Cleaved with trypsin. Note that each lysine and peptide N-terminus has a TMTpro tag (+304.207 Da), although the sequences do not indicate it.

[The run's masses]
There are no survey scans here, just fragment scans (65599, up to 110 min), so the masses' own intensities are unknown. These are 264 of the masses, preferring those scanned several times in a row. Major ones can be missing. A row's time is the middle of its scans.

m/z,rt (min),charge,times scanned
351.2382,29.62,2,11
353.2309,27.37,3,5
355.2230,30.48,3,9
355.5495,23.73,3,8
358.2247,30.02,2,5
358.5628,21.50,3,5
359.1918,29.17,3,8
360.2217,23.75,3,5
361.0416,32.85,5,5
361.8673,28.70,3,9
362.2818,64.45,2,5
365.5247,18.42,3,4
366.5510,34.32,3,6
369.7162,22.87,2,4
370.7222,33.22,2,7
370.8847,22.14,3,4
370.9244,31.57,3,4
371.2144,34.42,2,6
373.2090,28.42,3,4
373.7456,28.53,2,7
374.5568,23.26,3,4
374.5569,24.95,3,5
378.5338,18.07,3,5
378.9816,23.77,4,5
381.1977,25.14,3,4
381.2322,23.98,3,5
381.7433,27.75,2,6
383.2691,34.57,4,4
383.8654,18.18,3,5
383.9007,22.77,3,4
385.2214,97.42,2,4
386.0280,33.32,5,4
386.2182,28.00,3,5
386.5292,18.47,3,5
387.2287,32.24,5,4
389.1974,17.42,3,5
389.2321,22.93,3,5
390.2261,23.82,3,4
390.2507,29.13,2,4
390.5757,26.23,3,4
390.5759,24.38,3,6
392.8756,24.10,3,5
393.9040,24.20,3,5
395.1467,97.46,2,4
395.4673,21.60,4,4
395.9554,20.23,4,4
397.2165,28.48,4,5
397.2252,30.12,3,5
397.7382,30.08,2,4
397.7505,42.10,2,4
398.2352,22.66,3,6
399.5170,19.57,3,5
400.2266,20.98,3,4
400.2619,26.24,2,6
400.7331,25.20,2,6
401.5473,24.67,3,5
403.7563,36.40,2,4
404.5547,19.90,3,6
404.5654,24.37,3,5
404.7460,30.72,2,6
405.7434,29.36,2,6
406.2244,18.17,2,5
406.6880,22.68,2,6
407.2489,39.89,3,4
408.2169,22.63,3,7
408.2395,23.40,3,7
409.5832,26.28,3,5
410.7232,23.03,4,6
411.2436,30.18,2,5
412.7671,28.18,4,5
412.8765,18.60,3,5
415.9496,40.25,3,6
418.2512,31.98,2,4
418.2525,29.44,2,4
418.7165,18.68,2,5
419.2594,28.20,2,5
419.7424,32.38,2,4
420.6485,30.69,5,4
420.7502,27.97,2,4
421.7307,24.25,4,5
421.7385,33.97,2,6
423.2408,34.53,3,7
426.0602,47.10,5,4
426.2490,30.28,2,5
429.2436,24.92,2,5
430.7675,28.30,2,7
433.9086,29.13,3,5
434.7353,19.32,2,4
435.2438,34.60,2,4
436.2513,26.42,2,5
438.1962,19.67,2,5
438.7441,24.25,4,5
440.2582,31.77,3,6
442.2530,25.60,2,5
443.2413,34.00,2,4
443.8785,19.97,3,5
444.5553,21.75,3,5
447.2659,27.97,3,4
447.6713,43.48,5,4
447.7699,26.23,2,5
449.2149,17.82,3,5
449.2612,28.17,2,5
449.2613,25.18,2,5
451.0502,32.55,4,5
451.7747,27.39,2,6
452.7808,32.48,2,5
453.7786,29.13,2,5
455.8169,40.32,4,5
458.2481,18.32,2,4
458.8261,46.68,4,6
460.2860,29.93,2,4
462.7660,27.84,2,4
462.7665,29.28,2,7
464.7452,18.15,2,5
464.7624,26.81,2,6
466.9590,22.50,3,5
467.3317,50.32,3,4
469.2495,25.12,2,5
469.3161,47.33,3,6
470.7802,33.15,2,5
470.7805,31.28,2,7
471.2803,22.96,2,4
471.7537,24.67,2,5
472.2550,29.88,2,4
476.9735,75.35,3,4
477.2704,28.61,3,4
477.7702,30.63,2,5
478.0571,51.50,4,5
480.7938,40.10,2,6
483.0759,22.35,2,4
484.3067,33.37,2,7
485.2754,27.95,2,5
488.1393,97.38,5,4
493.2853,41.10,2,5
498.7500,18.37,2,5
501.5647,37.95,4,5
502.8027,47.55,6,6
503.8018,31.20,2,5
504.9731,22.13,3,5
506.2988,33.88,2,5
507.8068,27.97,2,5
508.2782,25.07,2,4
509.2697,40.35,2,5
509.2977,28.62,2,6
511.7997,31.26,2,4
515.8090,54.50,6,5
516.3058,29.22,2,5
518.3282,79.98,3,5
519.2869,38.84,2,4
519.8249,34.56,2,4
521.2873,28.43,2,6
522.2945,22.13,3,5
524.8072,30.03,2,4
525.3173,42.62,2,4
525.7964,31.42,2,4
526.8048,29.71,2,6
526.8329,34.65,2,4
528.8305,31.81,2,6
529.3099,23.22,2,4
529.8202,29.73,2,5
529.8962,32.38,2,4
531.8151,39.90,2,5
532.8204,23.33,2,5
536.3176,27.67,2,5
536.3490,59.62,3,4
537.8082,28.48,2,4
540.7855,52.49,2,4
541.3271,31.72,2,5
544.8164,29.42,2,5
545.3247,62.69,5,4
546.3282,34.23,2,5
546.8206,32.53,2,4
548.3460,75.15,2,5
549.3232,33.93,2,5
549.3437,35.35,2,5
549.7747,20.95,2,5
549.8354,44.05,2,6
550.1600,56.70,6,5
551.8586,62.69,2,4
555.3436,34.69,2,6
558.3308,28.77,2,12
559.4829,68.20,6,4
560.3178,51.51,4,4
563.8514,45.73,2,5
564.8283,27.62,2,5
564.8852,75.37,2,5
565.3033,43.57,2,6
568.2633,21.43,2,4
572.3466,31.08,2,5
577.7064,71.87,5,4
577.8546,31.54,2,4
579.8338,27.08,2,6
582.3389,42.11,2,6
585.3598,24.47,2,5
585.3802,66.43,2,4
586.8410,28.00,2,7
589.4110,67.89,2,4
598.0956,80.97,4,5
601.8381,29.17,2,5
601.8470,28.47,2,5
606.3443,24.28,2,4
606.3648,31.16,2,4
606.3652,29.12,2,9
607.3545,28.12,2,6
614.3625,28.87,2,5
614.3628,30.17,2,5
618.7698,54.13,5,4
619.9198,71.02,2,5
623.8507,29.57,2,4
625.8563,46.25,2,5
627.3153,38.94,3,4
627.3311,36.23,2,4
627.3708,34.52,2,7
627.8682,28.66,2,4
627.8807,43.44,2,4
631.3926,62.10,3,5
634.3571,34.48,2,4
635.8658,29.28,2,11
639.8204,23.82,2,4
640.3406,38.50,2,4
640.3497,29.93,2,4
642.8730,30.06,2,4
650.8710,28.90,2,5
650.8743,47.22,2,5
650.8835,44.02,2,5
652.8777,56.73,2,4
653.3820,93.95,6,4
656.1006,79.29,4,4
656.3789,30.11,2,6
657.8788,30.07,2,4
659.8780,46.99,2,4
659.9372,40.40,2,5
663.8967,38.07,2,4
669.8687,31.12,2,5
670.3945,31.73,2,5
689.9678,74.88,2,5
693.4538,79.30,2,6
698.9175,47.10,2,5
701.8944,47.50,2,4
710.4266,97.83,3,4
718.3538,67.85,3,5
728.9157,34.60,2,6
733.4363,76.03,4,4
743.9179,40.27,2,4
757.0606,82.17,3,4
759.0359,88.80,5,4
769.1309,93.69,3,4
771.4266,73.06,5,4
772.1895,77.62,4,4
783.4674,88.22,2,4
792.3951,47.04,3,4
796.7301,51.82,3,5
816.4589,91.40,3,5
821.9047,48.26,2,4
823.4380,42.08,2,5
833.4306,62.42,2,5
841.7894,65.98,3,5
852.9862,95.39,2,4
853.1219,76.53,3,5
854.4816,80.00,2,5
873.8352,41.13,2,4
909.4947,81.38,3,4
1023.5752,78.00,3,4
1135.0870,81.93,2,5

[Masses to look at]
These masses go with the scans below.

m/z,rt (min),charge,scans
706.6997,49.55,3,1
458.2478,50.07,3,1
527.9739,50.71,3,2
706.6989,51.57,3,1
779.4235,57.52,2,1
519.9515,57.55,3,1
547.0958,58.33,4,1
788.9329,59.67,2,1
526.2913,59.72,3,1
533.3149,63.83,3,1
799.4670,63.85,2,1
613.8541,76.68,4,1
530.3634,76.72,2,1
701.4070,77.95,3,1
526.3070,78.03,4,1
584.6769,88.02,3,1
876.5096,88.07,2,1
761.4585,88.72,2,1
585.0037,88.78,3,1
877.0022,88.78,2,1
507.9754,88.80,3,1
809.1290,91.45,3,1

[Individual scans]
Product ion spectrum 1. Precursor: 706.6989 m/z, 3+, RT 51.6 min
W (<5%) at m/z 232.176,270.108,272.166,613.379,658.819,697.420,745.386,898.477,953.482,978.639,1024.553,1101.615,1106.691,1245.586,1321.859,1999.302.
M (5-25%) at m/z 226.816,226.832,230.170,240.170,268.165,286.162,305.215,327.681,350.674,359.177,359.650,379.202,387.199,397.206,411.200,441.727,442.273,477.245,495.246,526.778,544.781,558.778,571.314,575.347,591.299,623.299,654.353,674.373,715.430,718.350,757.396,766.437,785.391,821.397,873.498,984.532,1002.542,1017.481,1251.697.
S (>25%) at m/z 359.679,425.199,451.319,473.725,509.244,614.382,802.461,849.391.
Matches: {"HEM(ox)MPAVEASTYK": "firm, 99%"}
Ions assigned:
b3^2 359.679
b6^2 509.244
b4^2 425.199
y1 451.319
b5^2 473.725
y2 614.382
b4 849.391
y4 802.461
y3 715.430
b7^2 558.778
b3 718.350
y5 873.498
y6 1002.542
b8^2 623.299
b1 442.273
b4-CH4SO 785.391
b2 571.314
b2^2 286.162
int. PAVE 397.206
a4 821.397
b3-CH4SO 654.353
b6 1017.481
tag ion 305.215
int. PAV 268.165
b3-H2O^2 350.674
y6-H2O 984.532
y9-H2O 1251.697
b6-CH4SO 953.482
b9^2 658.819
y3-H2O 697.420
b8 1245.586
y7 1101.615

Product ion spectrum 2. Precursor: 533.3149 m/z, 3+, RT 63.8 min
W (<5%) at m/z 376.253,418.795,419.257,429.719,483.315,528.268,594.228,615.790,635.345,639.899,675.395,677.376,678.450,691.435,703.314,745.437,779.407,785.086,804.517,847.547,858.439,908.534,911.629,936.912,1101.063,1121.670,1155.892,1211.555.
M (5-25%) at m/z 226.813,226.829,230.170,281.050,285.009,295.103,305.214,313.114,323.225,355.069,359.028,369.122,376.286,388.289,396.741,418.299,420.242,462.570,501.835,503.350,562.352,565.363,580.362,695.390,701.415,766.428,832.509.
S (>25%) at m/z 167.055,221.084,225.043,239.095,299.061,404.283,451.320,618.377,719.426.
Matches: {"VVDTLADEK": "firm, 99%"}
Ions assigned:
b4 719.426
b3 618.377
y1 451.320
b1 404.283
y3 695.390
b4-H2O 701.415
y2 580.362
tag ion 305.214
y4 766.428
b2 503.350
y2-H2O 562.352
a1 376.286
b5 832.509
a4 691.435
a5 804.517
y3-H2O 677.376

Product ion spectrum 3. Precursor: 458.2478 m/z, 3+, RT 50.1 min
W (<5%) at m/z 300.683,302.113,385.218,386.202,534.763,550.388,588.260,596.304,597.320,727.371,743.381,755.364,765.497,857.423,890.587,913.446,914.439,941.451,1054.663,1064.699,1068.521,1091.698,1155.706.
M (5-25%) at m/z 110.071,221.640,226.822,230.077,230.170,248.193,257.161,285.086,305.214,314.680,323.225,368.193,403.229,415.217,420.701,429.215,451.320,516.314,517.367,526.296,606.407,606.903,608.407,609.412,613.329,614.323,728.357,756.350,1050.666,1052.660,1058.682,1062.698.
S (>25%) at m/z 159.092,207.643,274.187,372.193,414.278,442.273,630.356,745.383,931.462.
Matches: {"HWDNIEVR": "firm, 99%"}
Ions assigned:
b1 442.273
immonium W 159.092
y6 745.383
a1 414.278
y5 630.356
y2 274.187
b3^2 372.193
y7 931.462
immonium H 110.071
tag ion 305.214
y3 403.229
b4^2 429.215
y4 516.314
b1^2 221.640
y5-NH3 613.329
y6-NH3 728.357
b4-NH3^2 420.701
b2^2 314.680
y2-NH3 257.161
int. DN 230.077
y7-NH3 914.439
y3-H2O 385.218
y3-NH3 386.202
int. WD 302.113
b3 743.381
y6-H2O 727.371
b4 857.423
y7-H2O 913.446

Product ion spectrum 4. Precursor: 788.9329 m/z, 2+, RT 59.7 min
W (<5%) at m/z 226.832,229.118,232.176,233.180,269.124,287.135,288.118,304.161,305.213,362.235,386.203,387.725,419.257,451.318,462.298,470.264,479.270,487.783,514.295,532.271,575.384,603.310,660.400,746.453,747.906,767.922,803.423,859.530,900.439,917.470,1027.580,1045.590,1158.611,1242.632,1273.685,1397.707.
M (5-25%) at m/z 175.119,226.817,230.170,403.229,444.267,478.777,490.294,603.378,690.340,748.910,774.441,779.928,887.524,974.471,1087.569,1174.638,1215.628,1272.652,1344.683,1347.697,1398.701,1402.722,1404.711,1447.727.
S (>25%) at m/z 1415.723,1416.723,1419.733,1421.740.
Matches: {"GGALGNISAEVER": "firm, 99%"}
Ions assigned:
b6 774.441
y1 175.119
y3 403.229
b3 490.294
b4 603.378
y12 1215.628
b7 887.524
b10 1174.638
y10 1087.569
p-H2O^2 779.928
y6 690.340
b5 660.400
b1 362.235
y7 803.423
b2 419.257
tag ion 305.213
b9 1045.590
a3 462.298
y2-NH3 287.135
y5 603.310
y11 1158.611
y8-NH3 900.439
y3-NH3 386.203
y8 917.470
a7 859.530
y2 304.161
int. SAE 288.118
a4 575.384
y4 532.271
b9-H2O 1027.580

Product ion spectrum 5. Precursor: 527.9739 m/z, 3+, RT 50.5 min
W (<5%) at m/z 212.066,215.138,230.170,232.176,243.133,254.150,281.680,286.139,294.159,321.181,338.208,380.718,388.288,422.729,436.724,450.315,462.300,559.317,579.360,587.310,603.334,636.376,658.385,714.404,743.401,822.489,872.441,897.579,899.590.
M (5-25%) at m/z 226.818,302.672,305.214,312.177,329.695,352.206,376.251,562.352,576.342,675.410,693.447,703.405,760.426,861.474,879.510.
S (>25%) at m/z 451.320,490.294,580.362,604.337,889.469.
Matches: {"ANNVGELEK": "firm, 99%"}
Ions assigned:
b3 604.337
y2 580.362
y1 451.320
b2 490.294
b6 889.469
y3 693.447
y5 879.510
b5 760.426
b4 703.405
b1 376.251
y2-H2O 562.352
a3 576.342
tag ion 305.214
a6 861.474
a4 675.410
int. EL-CO 215.138
y2-H2O^2 281.680
int. EL 243.133
b3-NH3 587.310
b6-NH3 872.441
y4 822.489
b5-NH3 743.401
a2 462.300
int. VGE 286.139

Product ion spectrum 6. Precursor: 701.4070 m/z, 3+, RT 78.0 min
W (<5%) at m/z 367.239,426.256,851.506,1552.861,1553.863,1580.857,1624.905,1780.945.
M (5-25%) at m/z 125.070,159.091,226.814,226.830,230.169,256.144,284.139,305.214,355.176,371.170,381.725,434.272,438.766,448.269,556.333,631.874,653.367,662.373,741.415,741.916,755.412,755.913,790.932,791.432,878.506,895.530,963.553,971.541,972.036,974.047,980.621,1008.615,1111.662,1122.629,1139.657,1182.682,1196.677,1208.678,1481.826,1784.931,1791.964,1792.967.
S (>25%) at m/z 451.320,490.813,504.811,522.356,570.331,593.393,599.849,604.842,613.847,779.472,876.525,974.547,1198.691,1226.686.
Matches: {"RYLGTIMSPWAAK": "firm, 99%"}
Ions assigned:
y3 593.393
y2 522.356
b8^2 613.847
y1 451.320
b7^2 570.331
y5 876.525
a8 1198.691
y4 779.472
b6^2 504.811
b8 1226.686
b8-H2O^2 604.842
int. PW 284.139
int. PW-CO 256.144
a7 1111.662
b7 1139.657
a6 980.621
b6 1008.615
b5^2 448.269
b11^2 M+1 791.432
b10^2 M+1 755.913
b9^2 662.373
int. PWA 355.176
b8-H2O 1208.678
y5^2 438.766
b9-H2O^2 653.367
b5 895.530
b11^2 790.932
b5-NH3 878.506
y6 963.553
b10^2 755.412
immonium W 159.091
tag ion 305.214
y4-NH3^2 381.725
int. SPW 371.170
b7-NH3 1122.629
b11 1580.857
a11 M+1 1553.863
a11 1552.861

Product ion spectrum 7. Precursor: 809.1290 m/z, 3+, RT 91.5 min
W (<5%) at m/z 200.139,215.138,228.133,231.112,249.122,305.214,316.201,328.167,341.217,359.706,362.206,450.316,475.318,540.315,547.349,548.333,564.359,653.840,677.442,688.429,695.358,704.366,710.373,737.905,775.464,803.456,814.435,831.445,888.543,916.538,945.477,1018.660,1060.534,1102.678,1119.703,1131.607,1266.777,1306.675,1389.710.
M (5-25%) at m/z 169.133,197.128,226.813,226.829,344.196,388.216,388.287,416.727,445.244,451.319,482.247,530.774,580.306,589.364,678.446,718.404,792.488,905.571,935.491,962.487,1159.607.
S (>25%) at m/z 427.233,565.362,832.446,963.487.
Matches: {"GLNEGGMPVFTLLNINK": "firm, 99%"}
Ions assigned:
b7 963.487
y2 565.362
b6 832.446
y4 792.488
a7 935.491
b9 1159.607
y1 451.319
y3 678.446
y5 905.571
int. PV 197.128
int. PVF 344.196
int. PV-CO 169.133
int. PVFT 445.244
b4 718.404
b3 589.364
tag ion 305.214
y4-NH3 775.464
b11-H2O 1389.710
y5-NH3 888.543
p-NH3^3 803.456
b7-H2O 945.477
y6 1018.660
y2-NH3 548.333
b10 1306.675
int. FT-H2O 231.112
b2 475.318
y7 1119.703
int. FT 249.122
int. LN 228.133
a9 1131.607
int. LLN 341.217
int. LN-CO 200.139
b6-H2O 814.435
int. FTL 362.206
y8 1266.777
b8 1060.534
y7-NH3 1102.678
y2-H2O 547.349
int. MPV 328.167
int. TL 215.138

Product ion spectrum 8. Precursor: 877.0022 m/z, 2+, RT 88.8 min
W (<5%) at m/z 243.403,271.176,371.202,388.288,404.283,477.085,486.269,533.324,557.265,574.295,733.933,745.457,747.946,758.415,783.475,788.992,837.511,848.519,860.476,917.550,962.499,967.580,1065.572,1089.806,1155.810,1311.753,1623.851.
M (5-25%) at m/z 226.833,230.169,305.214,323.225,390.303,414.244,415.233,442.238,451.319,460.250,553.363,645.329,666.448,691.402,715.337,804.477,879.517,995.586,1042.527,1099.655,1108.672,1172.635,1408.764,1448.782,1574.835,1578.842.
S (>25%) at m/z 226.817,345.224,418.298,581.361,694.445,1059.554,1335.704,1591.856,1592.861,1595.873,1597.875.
Matches: {"LYLPGFLANN(deam)GIR": "firm, 99%"}
Ions assigned:
y3 345.224
y10 1059.554
b2 581.361
b3 694.445
b1 418.298
y12 1335.704
tag ion 305.214
y11 1172.635
a1 390.303
y4 460.250
y4-H2O 442.238
b6 995.586
a2 553.363
b7 1108.672
a3 666.448
b11-NH3 1448.782
y6 645.329
y10-NH3 1042.527
int. LPGF 415.233
y9 962.499
int. PGFLA 486.269
y5 574.295
y5-NH3 557.265
b5 848.519
y7 758.415
y2-NH3 271.176

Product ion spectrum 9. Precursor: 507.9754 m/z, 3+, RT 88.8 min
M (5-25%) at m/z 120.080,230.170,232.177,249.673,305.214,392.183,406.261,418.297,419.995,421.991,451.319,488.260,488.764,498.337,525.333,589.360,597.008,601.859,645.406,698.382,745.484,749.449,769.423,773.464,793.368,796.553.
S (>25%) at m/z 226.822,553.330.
Matches: {"TFPVQFPLLR": "firm, 99%"}
Ions assigned:
b2 553.330
tag ion 305.214
y4 498.337
y6 773.464
b1 406.261
y5 645.406
immonium F 120.080
b4 749.449
a2 525.333
y4^2 249.673

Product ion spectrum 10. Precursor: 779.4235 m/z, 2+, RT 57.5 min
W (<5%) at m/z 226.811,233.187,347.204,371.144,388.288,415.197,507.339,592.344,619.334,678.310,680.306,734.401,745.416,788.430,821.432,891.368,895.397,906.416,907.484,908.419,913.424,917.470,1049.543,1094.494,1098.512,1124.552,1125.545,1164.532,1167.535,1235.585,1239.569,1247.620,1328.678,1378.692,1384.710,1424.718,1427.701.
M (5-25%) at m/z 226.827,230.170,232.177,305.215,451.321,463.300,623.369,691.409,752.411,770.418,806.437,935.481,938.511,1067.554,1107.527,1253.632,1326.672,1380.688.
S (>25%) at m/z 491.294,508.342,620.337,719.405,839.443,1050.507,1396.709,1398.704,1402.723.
Matches: {"WEVSEDGK": "firm, 99%"}
Ions assigned:
y2 508.342
b2 620.337
b6 1050.507
y5 839.443
b3 719.405
b1 491.294
y7 1067.554
y6 938.511
y3 623.369
a1 463.300
tag ion 305.215
b4 806.437
y4 752.411
b5 935.481
p-H2O^2 770.418
y1 451.321
a3 691.409
b7 1107.527
a2 592.344
b5-H2O 917.470
y7-H2O 1049.543
a5 907.484
y5-H2O 821.432
b4-H2O 788.430
y4-H2O 734.401

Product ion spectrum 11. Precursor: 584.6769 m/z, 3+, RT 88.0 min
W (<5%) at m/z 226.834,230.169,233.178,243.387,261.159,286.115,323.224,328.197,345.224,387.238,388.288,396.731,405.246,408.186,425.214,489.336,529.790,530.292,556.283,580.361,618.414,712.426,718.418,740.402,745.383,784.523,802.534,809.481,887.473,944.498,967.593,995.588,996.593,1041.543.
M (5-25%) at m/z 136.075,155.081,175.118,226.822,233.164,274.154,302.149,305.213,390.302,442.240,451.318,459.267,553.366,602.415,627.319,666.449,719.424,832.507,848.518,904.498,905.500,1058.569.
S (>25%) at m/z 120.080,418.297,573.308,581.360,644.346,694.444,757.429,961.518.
Relative to scan 8, this peptide measures about 0.98 Da lighter. Recurring here: scan 8's b1, b2, b3, b5, b6 and y3. Shifted by that mass: that scan's y4 to 459.267, y5 to 573.308, y6 to 644.346, y7 to 757.429, y9 to 961.518.
Matches: {"LYLPGFLANNGIR": "firm, 99%"}
Ions assigned:
b2 581.360
b3 694.444
b1 418.297
y6 644.346
y7 757.429
y9 961.518
immonium F 120.080
y5 573.308
b5 848.518
y10 1058.569
int. PG 155.081
int. PGF 302.149
a1 390.302
a3 666.449
y8 M+1 905.500
immonium Y 136.075
y8 904.498
tag ion 305.213
a2 553.366
y4 459.267
y1 175.118
y6-NH3 627.319
y4-NH3 442.240
int. FL-CO 233.164
y5-NH3 556.283
y10-NH3 1041.543
y3 345.224
y10^2 M+1 530.292
y10^2 529.790
y9-NH3 944.498
b6 M+1 996.593
b6 995.588
y7-NH3 740.402
a6 967.593
y3-NH3 328.197
int. NNG 286.115
y8-NH3 887.473
int. FL 261.159

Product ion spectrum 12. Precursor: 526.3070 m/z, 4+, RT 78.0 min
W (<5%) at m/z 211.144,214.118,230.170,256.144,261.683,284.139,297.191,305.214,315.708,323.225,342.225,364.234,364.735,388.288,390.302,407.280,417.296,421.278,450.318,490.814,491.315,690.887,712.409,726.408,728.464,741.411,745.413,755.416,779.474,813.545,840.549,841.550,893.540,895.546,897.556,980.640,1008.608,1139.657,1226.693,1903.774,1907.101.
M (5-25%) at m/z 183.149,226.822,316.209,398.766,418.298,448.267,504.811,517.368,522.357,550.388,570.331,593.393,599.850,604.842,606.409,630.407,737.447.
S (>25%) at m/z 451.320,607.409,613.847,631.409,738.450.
The same neutral mass as scan 6, in a different charge state and at about the same time. Recurring here: that scan's b7^2, b8, b8^2, b10^2, y1, y2, y3 and y4.
Matches: {"RYLGTIMSPWAAK": "firm, 99%"}
Ions assigned:
y1 451.320
b8^2 613.847
y2 522.357
b8-H2O^2 604.842
b7^2 570.331
b6^2 504.811
y3 593.393
b5^2 448.267
tag ion 305.214
b6 1008.608
b8 1226.693
b7 1139.657
y4 779.474
b10^2 755.416
y2^2 261.683

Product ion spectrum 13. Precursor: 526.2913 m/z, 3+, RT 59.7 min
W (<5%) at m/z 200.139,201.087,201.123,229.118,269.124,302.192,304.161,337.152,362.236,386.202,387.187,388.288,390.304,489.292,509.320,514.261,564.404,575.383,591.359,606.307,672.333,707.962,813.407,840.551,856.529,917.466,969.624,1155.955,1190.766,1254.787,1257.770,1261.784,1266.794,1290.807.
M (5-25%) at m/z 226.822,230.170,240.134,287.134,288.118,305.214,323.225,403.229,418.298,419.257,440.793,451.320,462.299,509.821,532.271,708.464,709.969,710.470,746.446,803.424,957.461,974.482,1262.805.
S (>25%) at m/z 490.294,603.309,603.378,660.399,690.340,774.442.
Same neutral mass as scan 4, in a different charge state and at about the same time. Shared peaks include that scan's b6, y2, y3, y4, y5, y6, y7 and y8.
Matches: {"GGALGNISAEVER": "firm, 99%"}
Ions assigned:
y6 690.340
b3 490.294
b6 774.442
b5 660.399
y5 603.309
b4 603.378
y4 532.271
y3 403.229
a3 462.299
b2 419.257
y7 803.424
tag ion 305.214
a6 746.446
y9-NH3 957.461
int. SAE 288.118
y2-NH3 287.134
y9 974.482
a4 575.383
y6-H2O 672.333
y2 304.161
y8 917.466
b1 362.236
int. IS 201.123
int. SAEV 387.187
int. EV 229.118
y3-NH3 386.202
int. AE 201.087
y4-H2O 514.261

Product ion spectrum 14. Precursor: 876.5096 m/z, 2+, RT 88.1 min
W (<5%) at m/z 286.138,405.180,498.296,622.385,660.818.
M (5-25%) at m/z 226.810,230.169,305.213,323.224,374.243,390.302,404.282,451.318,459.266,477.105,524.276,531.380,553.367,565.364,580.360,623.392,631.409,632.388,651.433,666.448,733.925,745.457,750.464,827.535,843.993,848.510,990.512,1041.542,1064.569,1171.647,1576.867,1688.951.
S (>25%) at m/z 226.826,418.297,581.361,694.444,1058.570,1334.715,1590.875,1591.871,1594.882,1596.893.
The same neutral mass as scan 11, at another charge and at about the same time. Recurring here: scan 11's b1, b2, b3, b5, y4 and y10.
Matches: {"LYLPGFLANNGIR": "good, 90%"}
Ions assigned:
y10 1058.570
b2 581.361
b1 418.297
b3 694.444
y12 1334.715
tag ion 305.213
y11 1171.647
a1 390.302
y10-NH3 1041.542
b5 848.510
a3 666.448
y4 459.266
a2 553.367

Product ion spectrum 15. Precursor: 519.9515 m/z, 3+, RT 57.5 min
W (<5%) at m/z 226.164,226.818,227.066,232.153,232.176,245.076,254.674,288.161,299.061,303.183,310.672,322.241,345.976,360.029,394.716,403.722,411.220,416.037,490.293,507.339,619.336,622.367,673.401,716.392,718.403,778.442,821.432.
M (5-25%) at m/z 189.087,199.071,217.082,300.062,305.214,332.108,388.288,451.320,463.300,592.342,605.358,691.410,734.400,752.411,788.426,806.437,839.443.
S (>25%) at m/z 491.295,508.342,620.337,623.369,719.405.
The same neutral mass as scan 10, in a different charge state and at about the same time. Recurring here: that scan's b2, b3, b4, y1, y2, y3, y4 and y5.
Matches: {"WEVSEDGK": "firm, 99%"}
Ions assigned:
b2 620.337
y2 508.342
y3 623.369
b3 719.405
b1 491.295
y1 451.320
b4-H2O 788.426
int. SE 217.082
int. SE-CO 189.087
tag ion 305.214
b4 806.437
a2 592.342
a3 691.410
a1 463.300
y4 752.411
y5 839.443
y4-H2O 734.400
y3-H2O 605.358
int. SED 332.108
int. SE-H2O 199.071
int. ED-H2O 227.066
y2^2 254.674
y1^2 226.164
y5-H2O 821.432
int. ED 245.076
y3-H2O^2 303.183
a4 778.442
y5-H2O^2 411.220

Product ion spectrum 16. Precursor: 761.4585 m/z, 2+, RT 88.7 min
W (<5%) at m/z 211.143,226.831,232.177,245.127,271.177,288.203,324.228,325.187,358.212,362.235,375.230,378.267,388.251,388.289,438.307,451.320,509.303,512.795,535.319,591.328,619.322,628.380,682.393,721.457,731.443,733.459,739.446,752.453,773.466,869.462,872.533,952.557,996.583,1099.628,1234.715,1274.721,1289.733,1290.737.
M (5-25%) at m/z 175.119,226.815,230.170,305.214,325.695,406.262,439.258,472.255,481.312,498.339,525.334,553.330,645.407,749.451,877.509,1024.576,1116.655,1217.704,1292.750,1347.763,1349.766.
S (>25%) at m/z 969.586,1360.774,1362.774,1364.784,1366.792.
The same neutral mass as scan 9, at another charge and at about the same time. Shared peaks include that scan's b1, b2, b4, y4, y5 and y6.
Matches: {"TFPVQFPLLR": "firm, 99%"}
Ions assigned:
y8 969.586
b2 553.330
y9 1116.655
b1 406.262
b5 877.509
y4-NH3 481.312
y4 498.339
b4 749.451
b6 1024.576
y1 175.119
y5 645.407
a2 525.334
tag ion 305.214
int. FPVQ 472.255
y5-NH3 628.380
int. PVQ 325.187
y6 773.466
p-H2O^2 752.453
y2-NH3 271.177
a1 378.267
b2-H2O 535.319
a4 721.457
y8-NH3 952.557
int. PLL 324.228
a6 996.583
y7 872.533
y2 288.203
b8 1234.715
y9-NH3 1099.628
int. FPL 358.212
int. PVQFPL 682.393
b4-H2O 731.443

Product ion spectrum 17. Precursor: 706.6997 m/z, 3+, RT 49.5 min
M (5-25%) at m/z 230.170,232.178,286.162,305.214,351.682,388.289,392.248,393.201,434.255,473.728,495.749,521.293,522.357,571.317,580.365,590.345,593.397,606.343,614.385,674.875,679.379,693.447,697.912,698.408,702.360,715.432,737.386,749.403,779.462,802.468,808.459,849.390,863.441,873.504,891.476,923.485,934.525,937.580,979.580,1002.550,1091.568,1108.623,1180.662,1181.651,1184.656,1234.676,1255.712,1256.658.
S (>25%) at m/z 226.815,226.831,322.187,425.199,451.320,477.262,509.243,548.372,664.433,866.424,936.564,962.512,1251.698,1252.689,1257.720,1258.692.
The same precursor as scan 1, but 2 min earlier. A modification may sit on another residue here, which would move the fragments between the two sites. Shared peaks include that scan's b5^2, b6^2, y1, y2, y3, y4, y5 and y6.
Matches: {"HEMM(ox)PAVEASTYK": "firm, 98%"}
Ions assigned:
y9-NH3 1252.689
y1 451.320
y9-H2O 1251.698
b4^2 425.199
b6^2 509.243
tag ion 305.214
b4 849.390
y2 614.385
y3-NH3 698.408
b3^2 351.682
y4 802.468
b5^2 473.728
b2 571.317
b3 702.360
b2^2 286.162
y5 873.504
y3 715.432
y6 1002.550

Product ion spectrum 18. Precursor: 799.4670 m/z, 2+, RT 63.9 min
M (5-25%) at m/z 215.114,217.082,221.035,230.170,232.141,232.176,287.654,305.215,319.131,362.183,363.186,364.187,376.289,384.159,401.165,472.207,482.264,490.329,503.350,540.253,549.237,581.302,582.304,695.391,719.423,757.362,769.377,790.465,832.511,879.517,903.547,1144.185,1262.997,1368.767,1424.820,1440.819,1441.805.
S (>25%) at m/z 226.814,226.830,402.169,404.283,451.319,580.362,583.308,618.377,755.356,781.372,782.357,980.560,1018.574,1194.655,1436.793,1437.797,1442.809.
Same neutral mass as scan 2, in a different charge state and at about the same time. Recurring here: that scan's b1, b2, b3, b4, b5, y1, y2 and y3.
Matches: {"VVDTLADEK": "firm, 99%"}
Ions assigned:
b1 404.283
b3 618.377
y1 451.319
y2 580.362
b7 1018.574
y8 1194.655
y6 980.560
tag ion 305.215
b6 903.547
b5 832.511
b2 503.350
a1 376.289
b4 719.423
y3 695.391
p-H2O^2 790.465
y5 879.517
y6-NH3^2 482.264

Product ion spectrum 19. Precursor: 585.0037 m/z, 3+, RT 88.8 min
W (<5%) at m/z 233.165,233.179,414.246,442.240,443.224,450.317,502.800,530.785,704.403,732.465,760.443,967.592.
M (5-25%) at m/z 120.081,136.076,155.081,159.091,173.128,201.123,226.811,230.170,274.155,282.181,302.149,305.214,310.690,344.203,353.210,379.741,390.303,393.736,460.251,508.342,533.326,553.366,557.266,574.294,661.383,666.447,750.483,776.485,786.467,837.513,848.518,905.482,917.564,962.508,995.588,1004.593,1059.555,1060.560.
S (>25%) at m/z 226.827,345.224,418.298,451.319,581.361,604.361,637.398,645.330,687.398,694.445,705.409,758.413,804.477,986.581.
Same neutral mass as scan 8, in a different charge state and at about the same time. Shared peaks include that scan's b6, y3, y4, y5, y6, y7, y9 and y10.
Matches: {"LYLPGFLANN(deam)GIR": "firm, 99%"}
Ions assigned:
b2 581.361
b1 418.298
b3 694.445
y3 345.224
y6 645.330
y7 758.413
b5 848.518
immonium F 120.081
y5 574.294
y4 460.251
y9 962.508
int. PGF 302.149
a1 390.303
y10 M+1 1060.560
tag ion 305.214
y10 1059.555
a3 666.447
a2 553.366
y8 905.482
immonium Y 136.076
y5-NH3 557.266
b6 995.588
y4-H2O 442.240
y4-NH3 443.224
a6 967.592

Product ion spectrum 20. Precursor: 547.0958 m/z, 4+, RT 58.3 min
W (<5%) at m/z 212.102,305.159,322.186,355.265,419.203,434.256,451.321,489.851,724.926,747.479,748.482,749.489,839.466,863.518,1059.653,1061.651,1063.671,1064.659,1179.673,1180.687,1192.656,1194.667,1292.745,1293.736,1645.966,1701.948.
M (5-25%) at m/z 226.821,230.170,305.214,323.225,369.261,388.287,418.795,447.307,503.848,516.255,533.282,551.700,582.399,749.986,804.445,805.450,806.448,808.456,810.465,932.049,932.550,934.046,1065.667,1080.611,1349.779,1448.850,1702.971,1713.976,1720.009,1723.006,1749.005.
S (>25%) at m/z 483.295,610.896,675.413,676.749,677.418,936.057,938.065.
Matches: {"KVGLVDKPNFR": "firm, 99%"}
Ions assigned:
y5^2 483.295
b6^2 610.896
y4 533.282
b7^3 551.700
b4^2 503.848
tag ion 305.214
b1^2 369.261
y10 1448.850
y9 1349.779
b3^2 447.307
b2^2 418.795
y4-NH3 516.255
y6 1080.611
y2 322.186
y10^2 724.926
y7 M+1 1180.687
y7 1179.673
y3-NH3 419.203
y2-NH3 305.159

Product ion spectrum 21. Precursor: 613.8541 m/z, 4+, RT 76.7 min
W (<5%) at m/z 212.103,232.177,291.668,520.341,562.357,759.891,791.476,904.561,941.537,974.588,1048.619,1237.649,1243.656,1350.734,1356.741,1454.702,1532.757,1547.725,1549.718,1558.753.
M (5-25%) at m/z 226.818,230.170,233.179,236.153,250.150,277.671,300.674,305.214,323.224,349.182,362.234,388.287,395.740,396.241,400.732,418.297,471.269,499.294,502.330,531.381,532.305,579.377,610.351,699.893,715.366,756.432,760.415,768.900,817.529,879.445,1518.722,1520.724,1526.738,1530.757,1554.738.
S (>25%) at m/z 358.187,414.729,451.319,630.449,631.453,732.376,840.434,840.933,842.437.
Matches: {"GHTDLLISKFPFAANGR": "firm, 99%"}
Ions assigned:
b4^2 358.187
b5^2 414.729
y7 732.376
b4-H2O^2 349.182
y10^2 699.893
tag ion 305.214
y11^2 756.432
b6^2 471.269
y8 879.445
b4 715.366
b3^2 300.674
b2 499.294
b1 362.234
b2^2 250.150
b6 941.537
b3-H2O^2 291.668

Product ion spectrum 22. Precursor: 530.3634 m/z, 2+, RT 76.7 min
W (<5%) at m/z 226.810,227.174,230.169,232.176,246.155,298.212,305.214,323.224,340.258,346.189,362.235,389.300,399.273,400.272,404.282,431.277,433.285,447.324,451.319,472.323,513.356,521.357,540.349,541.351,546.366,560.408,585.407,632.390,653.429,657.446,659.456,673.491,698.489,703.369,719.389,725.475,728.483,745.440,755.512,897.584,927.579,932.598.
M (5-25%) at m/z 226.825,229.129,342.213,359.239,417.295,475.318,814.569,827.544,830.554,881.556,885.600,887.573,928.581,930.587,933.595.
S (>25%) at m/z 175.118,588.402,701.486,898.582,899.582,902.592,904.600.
Matches: {"GLLILAR": "good, 95%"}
Ions assigned:
b3 588.402
b4 701.486
y1 175.118
b2 475.318
b5 814.569
b6 885.600
y3 359.239
y2-NH3 229.129
y3-NH3 342.213
y4 472.323
b1 362.235
y2 246.155
a4 673.491
a3 560.408
y5 585.407
a2 447.324
y6 698.489
tag ion 305.214
p-H2O^2 521.357
int. LLI 340.258
int. ILA 298.212

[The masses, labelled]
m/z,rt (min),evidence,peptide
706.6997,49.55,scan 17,HEMM(ox)PAVEASTYK
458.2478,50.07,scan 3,HWDNIEVR
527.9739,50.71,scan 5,ANNVGELEK
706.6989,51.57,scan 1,HEM(ox)MPAVEASTYK
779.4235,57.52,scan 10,WEVSEDGK
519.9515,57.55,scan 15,WEVSEDGK
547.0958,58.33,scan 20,KVGLVDKPNFR
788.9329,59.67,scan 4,GGALGNISAEVER
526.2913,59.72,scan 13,GGALGNISAEVER
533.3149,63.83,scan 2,VVDTLADEK
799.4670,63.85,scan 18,VVDTLADEK
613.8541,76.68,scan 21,GHTDLLISKFPFAANGR
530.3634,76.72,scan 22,GLLILAR
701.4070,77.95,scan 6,RYLGTIMSPWAAK
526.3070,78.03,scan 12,RYLGTIMSPWAAK
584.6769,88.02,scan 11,LYLPGFLANNGIR
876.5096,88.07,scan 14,LYLPGFLANNGIR
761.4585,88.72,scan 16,TFPVQFPLLR
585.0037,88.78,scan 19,LYLPGFLANN(deam)GIR
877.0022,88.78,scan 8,LYLPGFLANN(deam)GIR
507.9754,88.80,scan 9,TFPVQFPLLR
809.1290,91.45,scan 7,GLNEGGMPVFTLLNINK